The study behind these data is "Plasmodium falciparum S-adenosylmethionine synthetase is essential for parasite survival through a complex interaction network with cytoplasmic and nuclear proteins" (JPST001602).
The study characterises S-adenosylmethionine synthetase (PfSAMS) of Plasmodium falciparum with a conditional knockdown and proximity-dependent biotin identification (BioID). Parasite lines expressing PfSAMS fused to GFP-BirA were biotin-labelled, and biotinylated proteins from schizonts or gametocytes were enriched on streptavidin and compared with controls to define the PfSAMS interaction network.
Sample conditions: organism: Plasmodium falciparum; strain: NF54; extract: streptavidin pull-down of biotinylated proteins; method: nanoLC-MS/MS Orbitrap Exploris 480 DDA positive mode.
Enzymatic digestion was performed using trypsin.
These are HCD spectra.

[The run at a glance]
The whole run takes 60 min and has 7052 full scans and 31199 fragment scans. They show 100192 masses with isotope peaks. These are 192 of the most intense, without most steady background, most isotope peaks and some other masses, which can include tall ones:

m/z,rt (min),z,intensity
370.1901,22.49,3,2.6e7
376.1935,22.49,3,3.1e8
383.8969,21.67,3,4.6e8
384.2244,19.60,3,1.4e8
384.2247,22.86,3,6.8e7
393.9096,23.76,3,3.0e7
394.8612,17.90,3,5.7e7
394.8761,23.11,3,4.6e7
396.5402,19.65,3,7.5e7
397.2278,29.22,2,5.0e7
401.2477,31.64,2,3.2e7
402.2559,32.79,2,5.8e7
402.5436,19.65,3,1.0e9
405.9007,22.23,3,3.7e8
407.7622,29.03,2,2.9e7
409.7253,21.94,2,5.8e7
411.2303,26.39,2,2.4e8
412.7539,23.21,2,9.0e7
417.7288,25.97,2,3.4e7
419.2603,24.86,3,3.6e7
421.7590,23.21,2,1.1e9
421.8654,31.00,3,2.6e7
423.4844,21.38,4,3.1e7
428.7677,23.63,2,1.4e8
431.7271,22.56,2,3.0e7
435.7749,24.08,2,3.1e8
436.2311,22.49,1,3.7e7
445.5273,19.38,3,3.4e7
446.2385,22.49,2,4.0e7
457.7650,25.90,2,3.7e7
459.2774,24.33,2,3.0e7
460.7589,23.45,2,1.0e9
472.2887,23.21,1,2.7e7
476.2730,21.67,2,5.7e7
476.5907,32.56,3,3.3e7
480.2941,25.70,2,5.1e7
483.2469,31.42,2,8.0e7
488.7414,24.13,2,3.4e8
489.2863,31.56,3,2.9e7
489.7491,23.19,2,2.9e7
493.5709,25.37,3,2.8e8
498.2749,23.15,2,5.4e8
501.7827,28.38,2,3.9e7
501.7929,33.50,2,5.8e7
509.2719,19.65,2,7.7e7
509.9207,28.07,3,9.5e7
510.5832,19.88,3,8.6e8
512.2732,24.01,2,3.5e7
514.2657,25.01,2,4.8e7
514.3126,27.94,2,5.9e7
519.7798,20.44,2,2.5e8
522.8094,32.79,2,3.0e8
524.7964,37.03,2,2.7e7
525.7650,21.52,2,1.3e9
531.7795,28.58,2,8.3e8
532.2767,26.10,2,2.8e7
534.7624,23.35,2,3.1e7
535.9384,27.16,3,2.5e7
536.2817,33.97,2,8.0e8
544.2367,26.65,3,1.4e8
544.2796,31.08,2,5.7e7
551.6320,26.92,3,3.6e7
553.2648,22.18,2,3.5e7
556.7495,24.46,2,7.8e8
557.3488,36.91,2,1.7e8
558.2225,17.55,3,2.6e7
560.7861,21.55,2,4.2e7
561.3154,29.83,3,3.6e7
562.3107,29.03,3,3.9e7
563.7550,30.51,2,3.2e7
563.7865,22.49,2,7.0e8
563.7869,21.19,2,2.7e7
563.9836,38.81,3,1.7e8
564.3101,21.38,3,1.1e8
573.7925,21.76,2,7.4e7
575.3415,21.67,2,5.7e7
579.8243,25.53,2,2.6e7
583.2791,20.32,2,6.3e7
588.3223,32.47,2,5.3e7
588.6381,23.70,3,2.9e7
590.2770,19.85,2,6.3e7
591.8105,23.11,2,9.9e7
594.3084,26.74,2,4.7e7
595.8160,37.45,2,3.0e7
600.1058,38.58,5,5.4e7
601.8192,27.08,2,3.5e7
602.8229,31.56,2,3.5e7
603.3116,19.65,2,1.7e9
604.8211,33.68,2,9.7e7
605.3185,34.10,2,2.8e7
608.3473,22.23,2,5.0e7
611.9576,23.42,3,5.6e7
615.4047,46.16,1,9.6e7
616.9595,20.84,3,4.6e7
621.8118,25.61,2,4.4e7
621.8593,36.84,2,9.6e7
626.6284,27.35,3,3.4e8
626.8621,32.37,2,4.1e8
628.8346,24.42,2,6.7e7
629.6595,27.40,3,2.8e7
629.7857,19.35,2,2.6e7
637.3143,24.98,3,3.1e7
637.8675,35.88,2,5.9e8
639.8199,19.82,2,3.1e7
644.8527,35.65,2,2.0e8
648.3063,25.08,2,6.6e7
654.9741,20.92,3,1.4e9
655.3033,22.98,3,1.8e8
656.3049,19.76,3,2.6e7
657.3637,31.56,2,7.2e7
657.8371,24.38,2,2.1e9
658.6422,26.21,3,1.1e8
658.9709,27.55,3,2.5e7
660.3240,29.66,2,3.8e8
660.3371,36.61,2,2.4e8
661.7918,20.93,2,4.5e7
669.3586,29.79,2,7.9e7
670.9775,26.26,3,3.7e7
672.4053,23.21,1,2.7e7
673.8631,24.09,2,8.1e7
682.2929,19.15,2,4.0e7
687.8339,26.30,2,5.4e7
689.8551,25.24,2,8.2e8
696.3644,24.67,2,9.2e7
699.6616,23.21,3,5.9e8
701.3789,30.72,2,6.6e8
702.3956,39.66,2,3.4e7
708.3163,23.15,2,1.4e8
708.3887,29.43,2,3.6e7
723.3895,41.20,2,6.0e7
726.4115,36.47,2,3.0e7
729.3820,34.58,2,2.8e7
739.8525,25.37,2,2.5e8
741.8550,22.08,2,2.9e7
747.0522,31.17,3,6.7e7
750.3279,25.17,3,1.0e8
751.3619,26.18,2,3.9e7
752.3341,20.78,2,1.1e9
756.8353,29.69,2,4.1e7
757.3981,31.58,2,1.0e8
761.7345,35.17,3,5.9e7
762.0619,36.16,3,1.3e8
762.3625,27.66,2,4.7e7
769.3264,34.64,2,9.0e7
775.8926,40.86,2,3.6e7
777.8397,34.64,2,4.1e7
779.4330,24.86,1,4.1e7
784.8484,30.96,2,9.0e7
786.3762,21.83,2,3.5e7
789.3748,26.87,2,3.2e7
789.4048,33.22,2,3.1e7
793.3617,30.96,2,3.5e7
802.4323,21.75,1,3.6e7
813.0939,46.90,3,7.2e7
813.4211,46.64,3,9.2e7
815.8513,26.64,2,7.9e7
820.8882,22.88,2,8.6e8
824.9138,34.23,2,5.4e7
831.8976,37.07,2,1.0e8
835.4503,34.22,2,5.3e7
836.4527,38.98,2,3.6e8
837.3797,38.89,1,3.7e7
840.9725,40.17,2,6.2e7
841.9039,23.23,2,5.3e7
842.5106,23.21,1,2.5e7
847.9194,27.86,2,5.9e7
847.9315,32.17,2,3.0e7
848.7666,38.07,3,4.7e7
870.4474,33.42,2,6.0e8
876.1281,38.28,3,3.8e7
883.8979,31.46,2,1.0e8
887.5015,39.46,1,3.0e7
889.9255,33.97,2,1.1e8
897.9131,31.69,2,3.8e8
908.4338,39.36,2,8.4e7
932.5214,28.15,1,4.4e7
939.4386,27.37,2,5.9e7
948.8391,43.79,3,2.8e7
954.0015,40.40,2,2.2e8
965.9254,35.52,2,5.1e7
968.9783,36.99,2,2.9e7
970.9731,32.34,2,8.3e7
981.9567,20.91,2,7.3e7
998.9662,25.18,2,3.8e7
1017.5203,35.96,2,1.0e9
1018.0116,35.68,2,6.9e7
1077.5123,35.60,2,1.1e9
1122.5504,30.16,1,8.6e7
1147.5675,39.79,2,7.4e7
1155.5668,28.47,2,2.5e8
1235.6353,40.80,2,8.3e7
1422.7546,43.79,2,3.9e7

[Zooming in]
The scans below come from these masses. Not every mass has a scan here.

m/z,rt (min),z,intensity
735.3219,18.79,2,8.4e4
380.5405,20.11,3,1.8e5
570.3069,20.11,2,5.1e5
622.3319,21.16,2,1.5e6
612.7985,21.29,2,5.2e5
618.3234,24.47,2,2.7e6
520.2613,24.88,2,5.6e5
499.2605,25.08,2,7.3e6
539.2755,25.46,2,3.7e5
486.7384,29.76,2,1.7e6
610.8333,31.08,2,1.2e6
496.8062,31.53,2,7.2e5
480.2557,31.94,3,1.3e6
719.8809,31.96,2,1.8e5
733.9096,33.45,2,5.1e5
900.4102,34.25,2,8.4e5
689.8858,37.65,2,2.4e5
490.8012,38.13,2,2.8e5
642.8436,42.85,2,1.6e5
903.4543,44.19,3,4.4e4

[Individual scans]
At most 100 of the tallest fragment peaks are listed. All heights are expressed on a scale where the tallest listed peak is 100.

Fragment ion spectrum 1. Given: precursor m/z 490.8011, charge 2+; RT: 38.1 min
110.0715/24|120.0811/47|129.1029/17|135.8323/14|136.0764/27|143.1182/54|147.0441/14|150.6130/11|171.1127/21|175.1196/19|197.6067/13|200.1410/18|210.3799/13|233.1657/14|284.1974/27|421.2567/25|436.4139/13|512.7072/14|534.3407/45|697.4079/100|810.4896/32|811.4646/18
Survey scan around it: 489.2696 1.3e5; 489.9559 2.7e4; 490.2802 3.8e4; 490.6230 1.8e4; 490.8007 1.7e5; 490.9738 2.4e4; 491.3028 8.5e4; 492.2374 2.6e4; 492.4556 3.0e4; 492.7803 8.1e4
Marked peaks: immonium F 120.0811; immonium Y 136.0764; a(2) 143.1182; b(2) 171.1127; y(1) 175.1196; b(3) 284.1974; y(3) 421.2567; y(4) 534.3407; y(5) 697.4079; y(6) 810.4896
Proposed sequence: GLIYIFVR (prob. 99%)

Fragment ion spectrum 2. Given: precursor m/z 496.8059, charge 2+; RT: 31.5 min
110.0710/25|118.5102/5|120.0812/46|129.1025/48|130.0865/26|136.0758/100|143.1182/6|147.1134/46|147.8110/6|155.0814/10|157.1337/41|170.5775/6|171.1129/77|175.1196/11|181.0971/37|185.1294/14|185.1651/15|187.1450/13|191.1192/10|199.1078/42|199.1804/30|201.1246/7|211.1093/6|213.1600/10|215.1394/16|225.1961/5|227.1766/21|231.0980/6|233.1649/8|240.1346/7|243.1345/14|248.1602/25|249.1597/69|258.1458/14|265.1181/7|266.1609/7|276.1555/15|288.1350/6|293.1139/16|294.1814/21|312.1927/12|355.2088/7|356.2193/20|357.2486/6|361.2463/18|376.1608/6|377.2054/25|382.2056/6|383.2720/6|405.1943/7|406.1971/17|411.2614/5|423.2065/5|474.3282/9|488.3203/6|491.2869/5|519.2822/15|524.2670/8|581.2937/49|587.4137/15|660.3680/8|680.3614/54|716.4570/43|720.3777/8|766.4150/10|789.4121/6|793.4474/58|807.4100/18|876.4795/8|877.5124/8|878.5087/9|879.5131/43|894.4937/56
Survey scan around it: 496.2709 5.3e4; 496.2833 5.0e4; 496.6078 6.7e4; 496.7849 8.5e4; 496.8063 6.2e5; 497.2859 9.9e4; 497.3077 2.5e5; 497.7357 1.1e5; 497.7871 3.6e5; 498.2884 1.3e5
Marked peaks: y(1)-H2O 129.1025; y(1)-NH3 130.0865; immonium Y 136.0758; y(1) 147.1134; y(2) 248.1602; a(2) 249.1597; internal ELL 356.2193; y(3) 361.2463; b(3) 406.1971; y(4) 474.3282; a(4) 491.2869; b(4) 519.2822; y(5) 587.4137; y(6) 716.4570; y(7) 879.5131
Proposed sequence: IYELLITK (prob. 99%)

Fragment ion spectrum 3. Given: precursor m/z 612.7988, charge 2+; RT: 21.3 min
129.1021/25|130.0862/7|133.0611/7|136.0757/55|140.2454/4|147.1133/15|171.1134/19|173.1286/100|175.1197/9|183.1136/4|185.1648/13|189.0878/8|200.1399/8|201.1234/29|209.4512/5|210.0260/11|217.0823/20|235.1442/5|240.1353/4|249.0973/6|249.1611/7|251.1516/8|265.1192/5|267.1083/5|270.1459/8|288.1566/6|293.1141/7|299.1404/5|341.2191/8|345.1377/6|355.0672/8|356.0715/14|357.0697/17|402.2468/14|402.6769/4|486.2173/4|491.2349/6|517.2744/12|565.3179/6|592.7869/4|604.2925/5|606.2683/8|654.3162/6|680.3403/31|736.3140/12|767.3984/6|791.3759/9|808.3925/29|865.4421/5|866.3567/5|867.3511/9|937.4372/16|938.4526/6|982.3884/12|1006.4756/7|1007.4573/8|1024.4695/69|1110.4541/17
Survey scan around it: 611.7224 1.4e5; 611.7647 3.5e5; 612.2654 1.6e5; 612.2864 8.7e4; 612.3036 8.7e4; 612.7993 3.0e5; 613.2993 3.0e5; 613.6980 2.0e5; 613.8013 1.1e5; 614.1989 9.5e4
Marked peaks: immonium Y 136.0757; a(2) 173.1286; y(1) 175.1197; b(2)-H2O 183.1136; internal SE-CO 189.0878; b(2) 201.1234; internal SE 217.0823; b(3)-H2O 270.1459; b(3) 288.1566; y(3) 402.2468; y(4) 517.2744; prec-NH3++ 604.2925; y(5) 680.3403; y(6)-NH3 791.3759; y(6) 808.3925; y(7) 937.4372; y(8)-NH3 1007.4573; y(8) 1024.4695
Proposed sequence: SLSEQYDNLR (prob. 99%)

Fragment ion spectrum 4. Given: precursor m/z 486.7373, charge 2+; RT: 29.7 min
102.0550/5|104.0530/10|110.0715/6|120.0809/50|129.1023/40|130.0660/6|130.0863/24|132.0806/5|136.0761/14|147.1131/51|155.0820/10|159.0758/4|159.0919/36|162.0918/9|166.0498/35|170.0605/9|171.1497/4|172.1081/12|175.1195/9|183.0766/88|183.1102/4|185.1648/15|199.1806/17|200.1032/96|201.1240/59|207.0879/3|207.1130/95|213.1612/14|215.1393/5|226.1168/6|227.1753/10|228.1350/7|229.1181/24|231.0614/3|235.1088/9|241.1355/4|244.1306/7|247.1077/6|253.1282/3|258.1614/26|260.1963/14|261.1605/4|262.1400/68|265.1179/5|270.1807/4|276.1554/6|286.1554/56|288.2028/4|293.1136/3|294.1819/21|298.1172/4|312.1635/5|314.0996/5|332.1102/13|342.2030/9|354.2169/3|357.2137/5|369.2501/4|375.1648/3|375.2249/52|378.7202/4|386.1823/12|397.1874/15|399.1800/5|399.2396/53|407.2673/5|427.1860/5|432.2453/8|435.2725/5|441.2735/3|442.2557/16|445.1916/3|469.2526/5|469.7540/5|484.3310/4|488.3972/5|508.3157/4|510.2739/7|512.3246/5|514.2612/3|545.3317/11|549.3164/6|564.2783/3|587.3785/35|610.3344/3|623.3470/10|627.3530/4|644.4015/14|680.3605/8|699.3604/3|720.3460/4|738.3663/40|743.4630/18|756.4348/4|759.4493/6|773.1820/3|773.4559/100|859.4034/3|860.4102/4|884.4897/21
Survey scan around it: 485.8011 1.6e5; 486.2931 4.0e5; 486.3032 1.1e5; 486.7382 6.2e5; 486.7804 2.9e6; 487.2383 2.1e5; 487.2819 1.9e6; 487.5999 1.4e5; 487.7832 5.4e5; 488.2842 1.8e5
Marked peaks: immonium F 120.0809; y(1)-H2O 129.1023; y(1)-NH3 130.0863; y(1) 147.1131; a(2) 207.1130; b(2) 235.1088; y(2) 294.1819; y(3) 407.2673; y(4) 508.3157; y(5) 623.3470; y(6) 738.3663
Proposed sequence: SFDDTLFK (prob. 99%)

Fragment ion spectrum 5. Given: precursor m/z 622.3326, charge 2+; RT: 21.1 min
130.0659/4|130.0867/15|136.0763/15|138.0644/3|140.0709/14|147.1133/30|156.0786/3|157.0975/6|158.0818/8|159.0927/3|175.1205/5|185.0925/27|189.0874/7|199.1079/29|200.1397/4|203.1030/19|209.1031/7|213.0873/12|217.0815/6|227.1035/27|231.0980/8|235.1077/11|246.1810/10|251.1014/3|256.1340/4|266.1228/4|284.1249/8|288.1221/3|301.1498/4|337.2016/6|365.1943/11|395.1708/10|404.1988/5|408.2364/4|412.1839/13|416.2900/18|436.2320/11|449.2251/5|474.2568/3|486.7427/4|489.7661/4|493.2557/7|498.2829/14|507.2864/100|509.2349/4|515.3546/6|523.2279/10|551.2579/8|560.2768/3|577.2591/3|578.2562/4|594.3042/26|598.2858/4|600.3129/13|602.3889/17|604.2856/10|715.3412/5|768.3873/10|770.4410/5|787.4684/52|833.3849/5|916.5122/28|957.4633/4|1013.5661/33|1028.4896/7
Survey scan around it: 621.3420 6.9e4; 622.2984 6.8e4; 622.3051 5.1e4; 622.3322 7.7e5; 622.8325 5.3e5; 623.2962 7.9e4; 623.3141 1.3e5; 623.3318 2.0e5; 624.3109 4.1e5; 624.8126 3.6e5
Marked peaks: y(1)-NH3 130.0867; y(1) 147.1133; internal VG 157.0975; internal TP 199.1079; a(2) 203.1030; b(2)-H2O 213.0873; internal PE 227.1035; b(2) 231.0980; y(2) 246.1810; internal PEG 284.1249; internal PEGQ 412.1839; y(4) 416.2900; y(10)-H2O++ 498.2829; y(10)++ 507.2864; y(5) 515.3546; internal PEGQSV 598.2858; y(6) 602.3889; y(8)-NH3 770.4410; y(8) 787.4684; y(9) 916.5122; y(10) 1013.5661
Proposed sequence: ETPEGQSVGLVK (prob. 99%)

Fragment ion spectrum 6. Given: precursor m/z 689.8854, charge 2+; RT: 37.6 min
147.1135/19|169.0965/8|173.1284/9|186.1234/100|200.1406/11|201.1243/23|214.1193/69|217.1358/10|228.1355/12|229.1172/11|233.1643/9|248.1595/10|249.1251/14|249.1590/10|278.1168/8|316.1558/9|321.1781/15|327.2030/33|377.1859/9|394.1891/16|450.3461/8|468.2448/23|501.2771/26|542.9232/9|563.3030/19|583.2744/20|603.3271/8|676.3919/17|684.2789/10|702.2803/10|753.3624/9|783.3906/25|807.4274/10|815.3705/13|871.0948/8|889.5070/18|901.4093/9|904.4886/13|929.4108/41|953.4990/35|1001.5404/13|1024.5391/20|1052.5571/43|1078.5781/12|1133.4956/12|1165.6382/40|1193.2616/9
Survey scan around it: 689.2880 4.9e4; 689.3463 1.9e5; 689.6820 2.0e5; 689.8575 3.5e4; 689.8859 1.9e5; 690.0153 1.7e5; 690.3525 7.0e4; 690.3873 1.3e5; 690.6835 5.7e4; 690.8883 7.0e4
Marked peaks: y(1) 147.1135; internal VT-CO 173.1284; a(2) 186.1234; internal VT 201.1243; b(2) 214.1193; y(2) 248.1595; b(3) 327.2030; y(5) 563.3030; y(6) 676.3919; y(8) 889.5070; y(9) 1052.5571; y(10) 1165.6382
Proposed sequence: NVLYNVITDVTK (prob. 99%)
Apparently also in the isolation window: FDHTNSLNIAGLSLDFSSK (3+, m/z 689.35): y(3) 321.1781; y(4) 468.2448; y(5) 583.2744; b(6) 702.2803; y(7) 783.3906; b(7) 815.3705; b(8) 929.4108; y(9) 953.4990

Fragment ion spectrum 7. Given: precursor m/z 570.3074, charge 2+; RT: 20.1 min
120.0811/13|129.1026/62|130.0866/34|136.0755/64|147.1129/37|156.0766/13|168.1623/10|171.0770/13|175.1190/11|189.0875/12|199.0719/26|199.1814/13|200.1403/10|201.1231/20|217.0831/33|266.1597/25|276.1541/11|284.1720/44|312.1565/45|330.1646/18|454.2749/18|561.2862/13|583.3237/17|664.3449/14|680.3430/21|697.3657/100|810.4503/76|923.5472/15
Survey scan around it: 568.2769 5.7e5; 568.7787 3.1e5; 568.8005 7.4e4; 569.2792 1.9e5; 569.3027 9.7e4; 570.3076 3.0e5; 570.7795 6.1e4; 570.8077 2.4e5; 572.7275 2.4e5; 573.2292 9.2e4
Marked peaks: y(1)-H2O 129.1026; y(1)-NH3 130.0866; y(1) 147.1129; a(2) 189.0875; b(2)-H2O 199.0719; internal SI 201.1231; b(2) 217.0831; y(2)-H2O 266.1597; y(2) 284.1720; b(3)-H2O 312.1565; b(3) 330.1646; y(4) 454.2749; y(5) 583.3237; y(6)-NH3 680.3430; y(6) 697.3657; y(7) 810.4503; y(8) 923.5472
Proposed sequence: ESIINEGIHK (prob. 99%)

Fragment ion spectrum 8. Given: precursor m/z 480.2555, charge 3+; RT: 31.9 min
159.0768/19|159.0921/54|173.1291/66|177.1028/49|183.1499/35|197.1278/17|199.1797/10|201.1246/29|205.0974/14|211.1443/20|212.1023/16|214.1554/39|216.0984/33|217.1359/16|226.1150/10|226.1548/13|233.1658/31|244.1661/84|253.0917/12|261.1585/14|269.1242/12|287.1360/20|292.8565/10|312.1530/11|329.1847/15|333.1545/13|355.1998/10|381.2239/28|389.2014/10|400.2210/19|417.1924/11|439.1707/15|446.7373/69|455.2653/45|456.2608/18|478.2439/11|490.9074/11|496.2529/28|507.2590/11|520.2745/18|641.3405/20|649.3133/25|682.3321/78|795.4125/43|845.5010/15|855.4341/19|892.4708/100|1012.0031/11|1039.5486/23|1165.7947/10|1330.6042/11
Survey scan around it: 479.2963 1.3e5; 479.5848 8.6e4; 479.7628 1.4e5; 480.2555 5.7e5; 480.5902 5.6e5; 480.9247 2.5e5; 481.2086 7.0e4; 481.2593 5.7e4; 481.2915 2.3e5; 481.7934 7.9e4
Marked peaks: b(2) 159.0768; immonium W 159.0921; internal PL-CO 183.1499; internal PL 211.1443; internal SQ 216.0984; y(2)-H2O 226.1548; internal IF-CO 233.1658; y(2) 244.1661; internal DH 253.0917; internal IF 261.1585; b(3)-H2O 269.1242; b(3) 287.1360; internal SQI 329.1847; y(5)-NH3++ 333.1545; y(3) 381.2239; b(4) 400.2210; internal WDH 439.1707; y(7)++ 446.7373; y(4)-H2O 478.2439; y(4) 496.2529; y(8)++ 520.2745; internal PLWDH 649.3133; y(5) 682.3321; y(6) 795.4125; y(7) 892.4708; y(8) 1039.5486
Proposed sequence: ASQIFPLWDHPK (prob. 99%)

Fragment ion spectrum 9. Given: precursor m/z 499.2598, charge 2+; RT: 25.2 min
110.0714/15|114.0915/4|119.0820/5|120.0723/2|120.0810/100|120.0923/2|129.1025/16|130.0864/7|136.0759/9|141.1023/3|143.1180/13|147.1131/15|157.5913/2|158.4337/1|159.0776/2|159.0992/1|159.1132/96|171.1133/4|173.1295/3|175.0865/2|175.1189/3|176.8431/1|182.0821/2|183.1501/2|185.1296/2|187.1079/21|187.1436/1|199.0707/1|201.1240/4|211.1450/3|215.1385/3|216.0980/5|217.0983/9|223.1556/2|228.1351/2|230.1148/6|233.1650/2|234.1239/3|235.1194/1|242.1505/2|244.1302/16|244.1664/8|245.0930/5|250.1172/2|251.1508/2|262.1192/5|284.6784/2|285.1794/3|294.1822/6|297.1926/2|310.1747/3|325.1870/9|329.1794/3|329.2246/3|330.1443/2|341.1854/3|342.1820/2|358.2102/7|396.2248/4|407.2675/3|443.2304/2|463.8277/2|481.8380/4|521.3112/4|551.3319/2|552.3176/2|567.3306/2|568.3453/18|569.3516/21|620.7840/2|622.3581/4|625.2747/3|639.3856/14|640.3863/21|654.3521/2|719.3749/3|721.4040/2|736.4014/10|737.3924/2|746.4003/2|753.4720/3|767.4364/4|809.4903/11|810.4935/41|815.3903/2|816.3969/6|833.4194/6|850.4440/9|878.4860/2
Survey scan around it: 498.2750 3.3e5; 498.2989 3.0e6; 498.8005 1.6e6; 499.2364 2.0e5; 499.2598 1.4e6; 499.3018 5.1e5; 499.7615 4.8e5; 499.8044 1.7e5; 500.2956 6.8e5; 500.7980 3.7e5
Marked peaks: immonium F 120.0810; y(1)-H2O 129.1025; y(1)-NH3 130.0864; y(1) 147.1131; a(2) 234.1239; b(2)-NH3 245.0930; b(2) 262.1192; y(2) 294.1822; internal NNT 330.1443; y(3) 407.2675; y(4) 521.3112; y(5) 622.3581; y(6)-NH3 719.3749; y(6) 736.4014; y(7)-NH3 833.4194; y(7) 850.4440
Proposed sequence: FNNTNLFK (prob. 99%)

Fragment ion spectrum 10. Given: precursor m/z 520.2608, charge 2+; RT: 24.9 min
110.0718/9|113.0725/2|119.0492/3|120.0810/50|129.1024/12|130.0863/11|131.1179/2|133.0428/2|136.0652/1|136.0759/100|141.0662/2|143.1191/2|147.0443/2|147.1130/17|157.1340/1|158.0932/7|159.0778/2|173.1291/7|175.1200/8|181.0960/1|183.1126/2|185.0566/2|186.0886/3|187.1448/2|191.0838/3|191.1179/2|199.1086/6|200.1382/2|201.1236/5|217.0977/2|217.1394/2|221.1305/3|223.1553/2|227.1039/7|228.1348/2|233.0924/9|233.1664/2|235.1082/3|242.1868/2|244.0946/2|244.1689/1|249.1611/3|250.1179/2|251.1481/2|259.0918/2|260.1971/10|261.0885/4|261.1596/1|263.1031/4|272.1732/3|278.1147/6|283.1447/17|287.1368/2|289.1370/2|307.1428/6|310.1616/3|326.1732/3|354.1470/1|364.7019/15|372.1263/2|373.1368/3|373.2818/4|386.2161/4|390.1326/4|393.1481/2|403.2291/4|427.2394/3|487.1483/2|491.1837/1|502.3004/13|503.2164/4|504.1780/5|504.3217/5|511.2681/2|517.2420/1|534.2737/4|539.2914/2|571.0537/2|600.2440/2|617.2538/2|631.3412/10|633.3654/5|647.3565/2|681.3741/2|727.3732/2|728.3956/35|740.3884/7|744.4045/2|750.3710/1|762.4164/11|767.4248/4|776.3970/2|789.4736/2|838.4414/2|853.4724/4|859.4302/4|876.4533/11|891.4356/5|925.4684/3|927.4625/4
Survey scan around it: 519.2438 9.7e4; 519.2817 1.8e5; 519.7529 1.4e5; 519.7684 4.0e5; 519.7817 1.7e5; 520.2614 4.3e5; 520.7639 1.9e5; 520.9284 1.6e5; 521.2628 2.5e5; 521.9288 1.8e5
Marked peaks: y(1)-H2O 129.1024; y(1)-NH3 130.0863; immonium Y 136.0759; y(1) 147.1130; y(2)-H2O 242.1868; a(2) 250.1179; y(2) 260.1971; b(2)-NH3 261.0885; b(2) 278.1147; internal NEE 373.1368; y(3) 373.2818; b(3)-NH3 390.1326; internal EEMI 503.2164; internal NEEM 504.1780; y(4) 504.3217; y(5) 633.3654; y(6)-H2O 744.4045; y(6) 762.4164; y(7)-NH3 859.4302; y(7) 876.4533
Proposed sequence: YNEEMILK (prob. 99%)

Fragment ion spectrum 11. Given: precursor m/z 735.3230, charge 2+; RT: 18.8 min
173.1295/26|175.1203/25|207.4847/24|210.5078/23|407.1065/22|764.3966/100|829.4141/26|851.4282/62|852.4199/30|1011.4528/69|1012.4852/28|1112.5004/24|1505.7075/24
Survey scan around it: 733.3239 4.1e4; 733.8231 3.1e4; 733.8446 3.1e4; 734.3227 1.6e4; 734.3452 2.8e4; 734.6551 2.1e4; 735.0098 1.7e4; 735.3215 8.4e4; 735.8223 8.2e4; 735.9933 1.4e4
Marked peaks: y(1) 175.1203; y(6) 764.3966; y(7) 851.4282; y(8) 1011.4528; y(9) 1112.5004
Proposed sequence: ENNTC[Carbamidomethyl]SPSIYER (prob. 90%)

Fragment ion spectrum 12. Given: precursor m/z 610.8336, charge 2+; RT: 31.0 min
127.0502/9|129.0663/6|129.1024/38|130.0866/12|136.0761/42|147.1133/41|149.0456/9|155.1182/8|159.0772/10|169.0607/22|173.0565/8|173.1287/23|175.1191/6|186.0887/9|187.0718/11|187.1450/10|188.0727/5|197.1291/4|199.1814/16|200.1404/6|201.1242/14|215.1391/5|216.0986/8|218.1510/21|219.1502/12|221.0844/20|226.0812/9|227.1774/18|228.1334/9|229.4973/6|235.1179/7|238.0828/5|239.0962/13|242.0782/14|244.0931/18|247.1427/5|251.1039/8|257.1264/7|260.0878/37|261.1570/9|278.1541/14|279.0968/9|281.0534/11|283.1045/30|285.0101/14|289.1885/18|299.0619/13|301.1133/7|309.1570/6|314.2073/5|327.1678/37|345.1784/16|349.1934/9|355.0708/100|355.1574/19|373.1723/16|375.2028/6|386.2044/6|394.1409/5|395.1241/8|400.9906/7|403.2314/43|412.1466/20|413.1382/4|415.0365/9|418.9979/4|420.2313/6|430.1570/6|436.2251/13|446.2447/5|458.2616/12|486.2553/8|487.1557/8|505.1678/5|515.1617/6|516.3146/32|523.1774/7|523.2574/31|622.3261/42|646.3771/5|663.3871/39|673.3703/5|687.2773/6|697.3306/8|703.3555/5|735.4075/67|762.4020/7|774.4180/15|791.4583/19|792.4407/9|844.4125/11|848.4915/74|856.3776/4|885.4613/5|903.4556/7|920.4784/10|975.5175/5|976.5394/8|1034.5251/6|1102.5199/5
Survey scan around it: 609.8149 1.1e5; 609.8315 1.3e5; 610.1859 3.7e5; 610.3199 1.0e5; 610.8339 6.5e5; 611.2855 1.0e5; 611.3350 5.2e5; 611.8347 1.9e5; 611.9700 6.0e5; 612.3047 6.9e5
Marked peaks: y(1)-H2O 129.1024; y(1)-NH3 130.0866; y(1) 147.1133; b(2) 173.0565; b(3)-H2O 242.0782; b(3) 260.0878; y(2) 278.1541; internal SII 314.2073; a(4) 345.1784; y(3) 349.1934; b(4)-H2O 355.1574; b(4) 373.1723; y(4) 436.2251; a(5) 458.2616; b(5) 486.2553; y(5) 523.2574; y(6) 622.3261; y(7) 735.4075; y(8) 848.4915
Proposed sequence: GDSIILVSSAMK (prob. 99%)

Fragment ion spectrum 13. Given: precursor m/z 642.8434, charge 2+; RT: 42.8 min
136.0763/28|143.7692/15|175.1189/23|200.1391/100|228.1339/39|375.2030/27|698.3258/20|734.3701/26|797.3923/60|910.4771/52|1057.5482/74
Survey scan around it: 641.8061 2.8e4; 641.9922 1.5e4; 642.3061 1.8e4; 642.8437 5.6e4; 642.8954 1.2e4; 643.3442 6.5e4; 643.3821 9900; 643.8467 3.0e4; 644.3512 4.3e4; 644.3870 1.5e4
Marked peaks: y(1) 175.1189; a(2) 200.1391; b(2) 228.1339; b(3) 375.2030; y(5) 698.3258; y(6) 797.3923; y(7) 910.4771; y(8) 1057.5482
Proposed sequence: NLFIVNDFFR (prob. 99%)

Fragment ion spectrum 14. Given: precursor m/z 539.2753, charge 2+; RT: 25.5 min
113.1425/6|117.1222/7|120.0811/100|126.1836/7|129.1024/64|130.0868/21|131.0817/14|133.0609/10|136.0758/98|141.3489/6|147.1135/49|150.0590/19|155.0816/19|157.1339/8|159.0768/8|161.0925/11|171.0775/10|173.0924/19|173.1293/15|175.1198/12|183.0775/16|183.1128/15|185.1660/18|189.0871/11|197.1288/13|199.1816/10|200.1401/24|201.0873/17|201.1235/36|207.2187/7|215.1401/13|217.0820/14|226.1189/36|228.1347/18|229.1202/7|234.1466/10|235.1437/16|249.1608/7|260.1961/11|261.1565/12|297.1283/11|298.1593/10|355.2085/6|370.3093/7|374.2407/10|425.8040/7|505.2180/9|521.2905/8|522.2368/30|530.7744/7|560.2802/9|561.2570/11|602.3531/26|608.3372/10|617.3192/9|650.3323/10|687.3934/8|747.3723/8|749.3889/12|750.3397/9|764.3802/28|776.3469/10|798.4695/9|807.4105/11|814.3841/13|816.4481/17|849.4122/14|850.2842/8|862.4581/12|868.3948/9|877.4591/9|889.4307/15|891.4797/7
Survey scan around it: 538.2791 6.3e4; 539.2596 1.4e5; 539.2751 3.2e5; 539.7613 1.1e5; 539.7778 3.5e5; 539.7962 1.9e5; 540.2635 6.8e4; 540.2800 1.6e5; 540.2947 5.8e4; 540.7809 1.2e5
Marked peaks: immonium F 120.0811; y(1) 150.0590; a(2) 173.0924; b(2)-H2O 183.0775; b(2) 201.0873; y(2) 297.1283; y(4)-NH3 505.2180; y(4) 522.2368; y(5) 650.3323; y(6) 764.3802; y(7) 877.4591
Proposed sequence: EAINKPQFM (prob. 99%)

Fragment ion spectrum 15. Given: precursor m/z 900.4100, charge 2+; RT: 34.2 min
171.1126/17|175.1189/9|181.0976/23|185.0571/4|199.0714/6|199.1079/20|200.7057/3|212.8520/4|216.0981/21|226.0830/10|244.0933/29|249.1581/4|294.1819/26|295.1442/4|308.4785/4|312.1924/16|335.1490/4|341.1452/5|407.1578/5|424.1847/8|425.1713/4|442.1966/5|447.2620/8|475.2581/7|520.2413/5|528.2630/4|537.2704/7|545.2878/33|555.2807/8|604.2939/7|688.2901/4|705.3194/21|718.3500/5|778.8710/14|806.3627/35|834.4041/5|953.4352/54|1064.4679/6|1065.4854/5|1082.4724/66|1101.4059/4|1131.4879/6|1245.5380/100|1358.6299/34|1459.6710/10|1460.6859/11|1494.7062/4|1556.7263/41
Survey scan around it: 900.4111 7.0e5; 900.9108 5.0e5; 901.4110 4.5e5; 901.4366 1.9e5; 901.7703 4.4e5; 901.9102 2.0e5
Marked peaks: internal PT-CO 171.1126; y(1) 175.1189; internal PT-H2O 181.0976; internal PT 199.1079; a(2) 216.0981; b(2)-H2O 226.0830; b(2) 244.0933; internal PTL-H2O 294.1819; internal PTL 312.1924; y(2) 335.1490; b(3) 341.1452; b(4)-H2O 424.1847; b(4)-NH3 425.1713; b(4) 442.1966; internal PTLY 475.2581; y(4)-NH3 528.2630; b(5)-H2O 537.2704; y(4) 545.2878; b(5) 555.2807; y(5)-NH3 688.2901; y(5) 705.3194; b(6) 718.3500; y(12)++ 778.8710; y(6) 806.3627; y(7) 953.4352; y(8)-H2O 1064.4679; y(8) 1082.4724; y(9) 1245.5380; y(10) 1358.6299; y(11) 1459.6710; y(11) isotope 1460.6859; y(12) 1556.7263
Proposed sequence: NEPTLYEFTC[Carbamidomethyl]PLC[Carbamidomethyl]R (prob. 99%)

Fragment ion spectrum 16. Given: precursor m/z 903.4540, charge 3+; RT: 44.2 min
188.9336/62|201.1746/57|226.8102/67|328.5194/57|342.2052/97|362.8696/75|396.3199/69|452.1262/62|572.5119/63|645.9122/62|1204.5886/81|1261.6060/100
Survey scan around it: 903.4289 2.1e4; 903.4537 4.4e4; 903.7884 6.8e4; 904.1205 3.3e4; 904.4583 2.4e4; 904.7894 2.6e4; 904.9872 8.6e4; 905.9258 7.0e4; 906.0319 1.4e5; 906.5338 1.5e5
Marked peaks: b(3) 342.2052; y(10) 1204.5886; y(11) 1261.6060
Proposed sequence: LIDIYNPENIVYGGWDINNMNLK (prob. 60%)

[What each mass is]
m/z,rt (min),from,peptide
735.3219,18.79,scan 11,ENNTC[Carbamidomethyl]SPSIYER
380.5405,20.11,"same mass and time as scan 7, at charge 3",ESIINEGIHK
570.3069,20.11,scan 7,ESIINEGIHK
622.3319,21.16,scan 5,ETPEGQSVGLVK
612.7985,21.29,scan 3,SLSEQYDNLR
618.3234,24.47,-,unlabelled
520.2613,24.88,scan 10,YNEEMILK
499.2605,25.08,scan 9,FNNTNLFK
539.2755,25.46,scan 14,EAINKPQFM
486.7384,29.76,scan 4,SFDDTLFK
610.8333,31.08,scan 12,GDSIILVSSAMK
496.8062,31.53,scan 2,IYELLITK
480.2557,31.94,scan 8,ASQIFPLWDHPK
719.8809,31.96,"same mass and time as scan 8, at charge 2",ASQIFPLWDHPK
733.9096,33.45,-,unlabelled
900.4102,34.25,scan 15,NEPTLYEFTC[Carbamidomethyl]PLC[Carbamidomethyl]R
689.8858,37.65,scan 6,NVLYNVITDVTK
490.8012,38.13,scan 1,GLIYIFVR
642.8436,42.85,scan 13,NLFIVNDFFR
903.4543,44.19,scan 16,LIDIYNPENIVYGGWDINNMNLK (uncertain)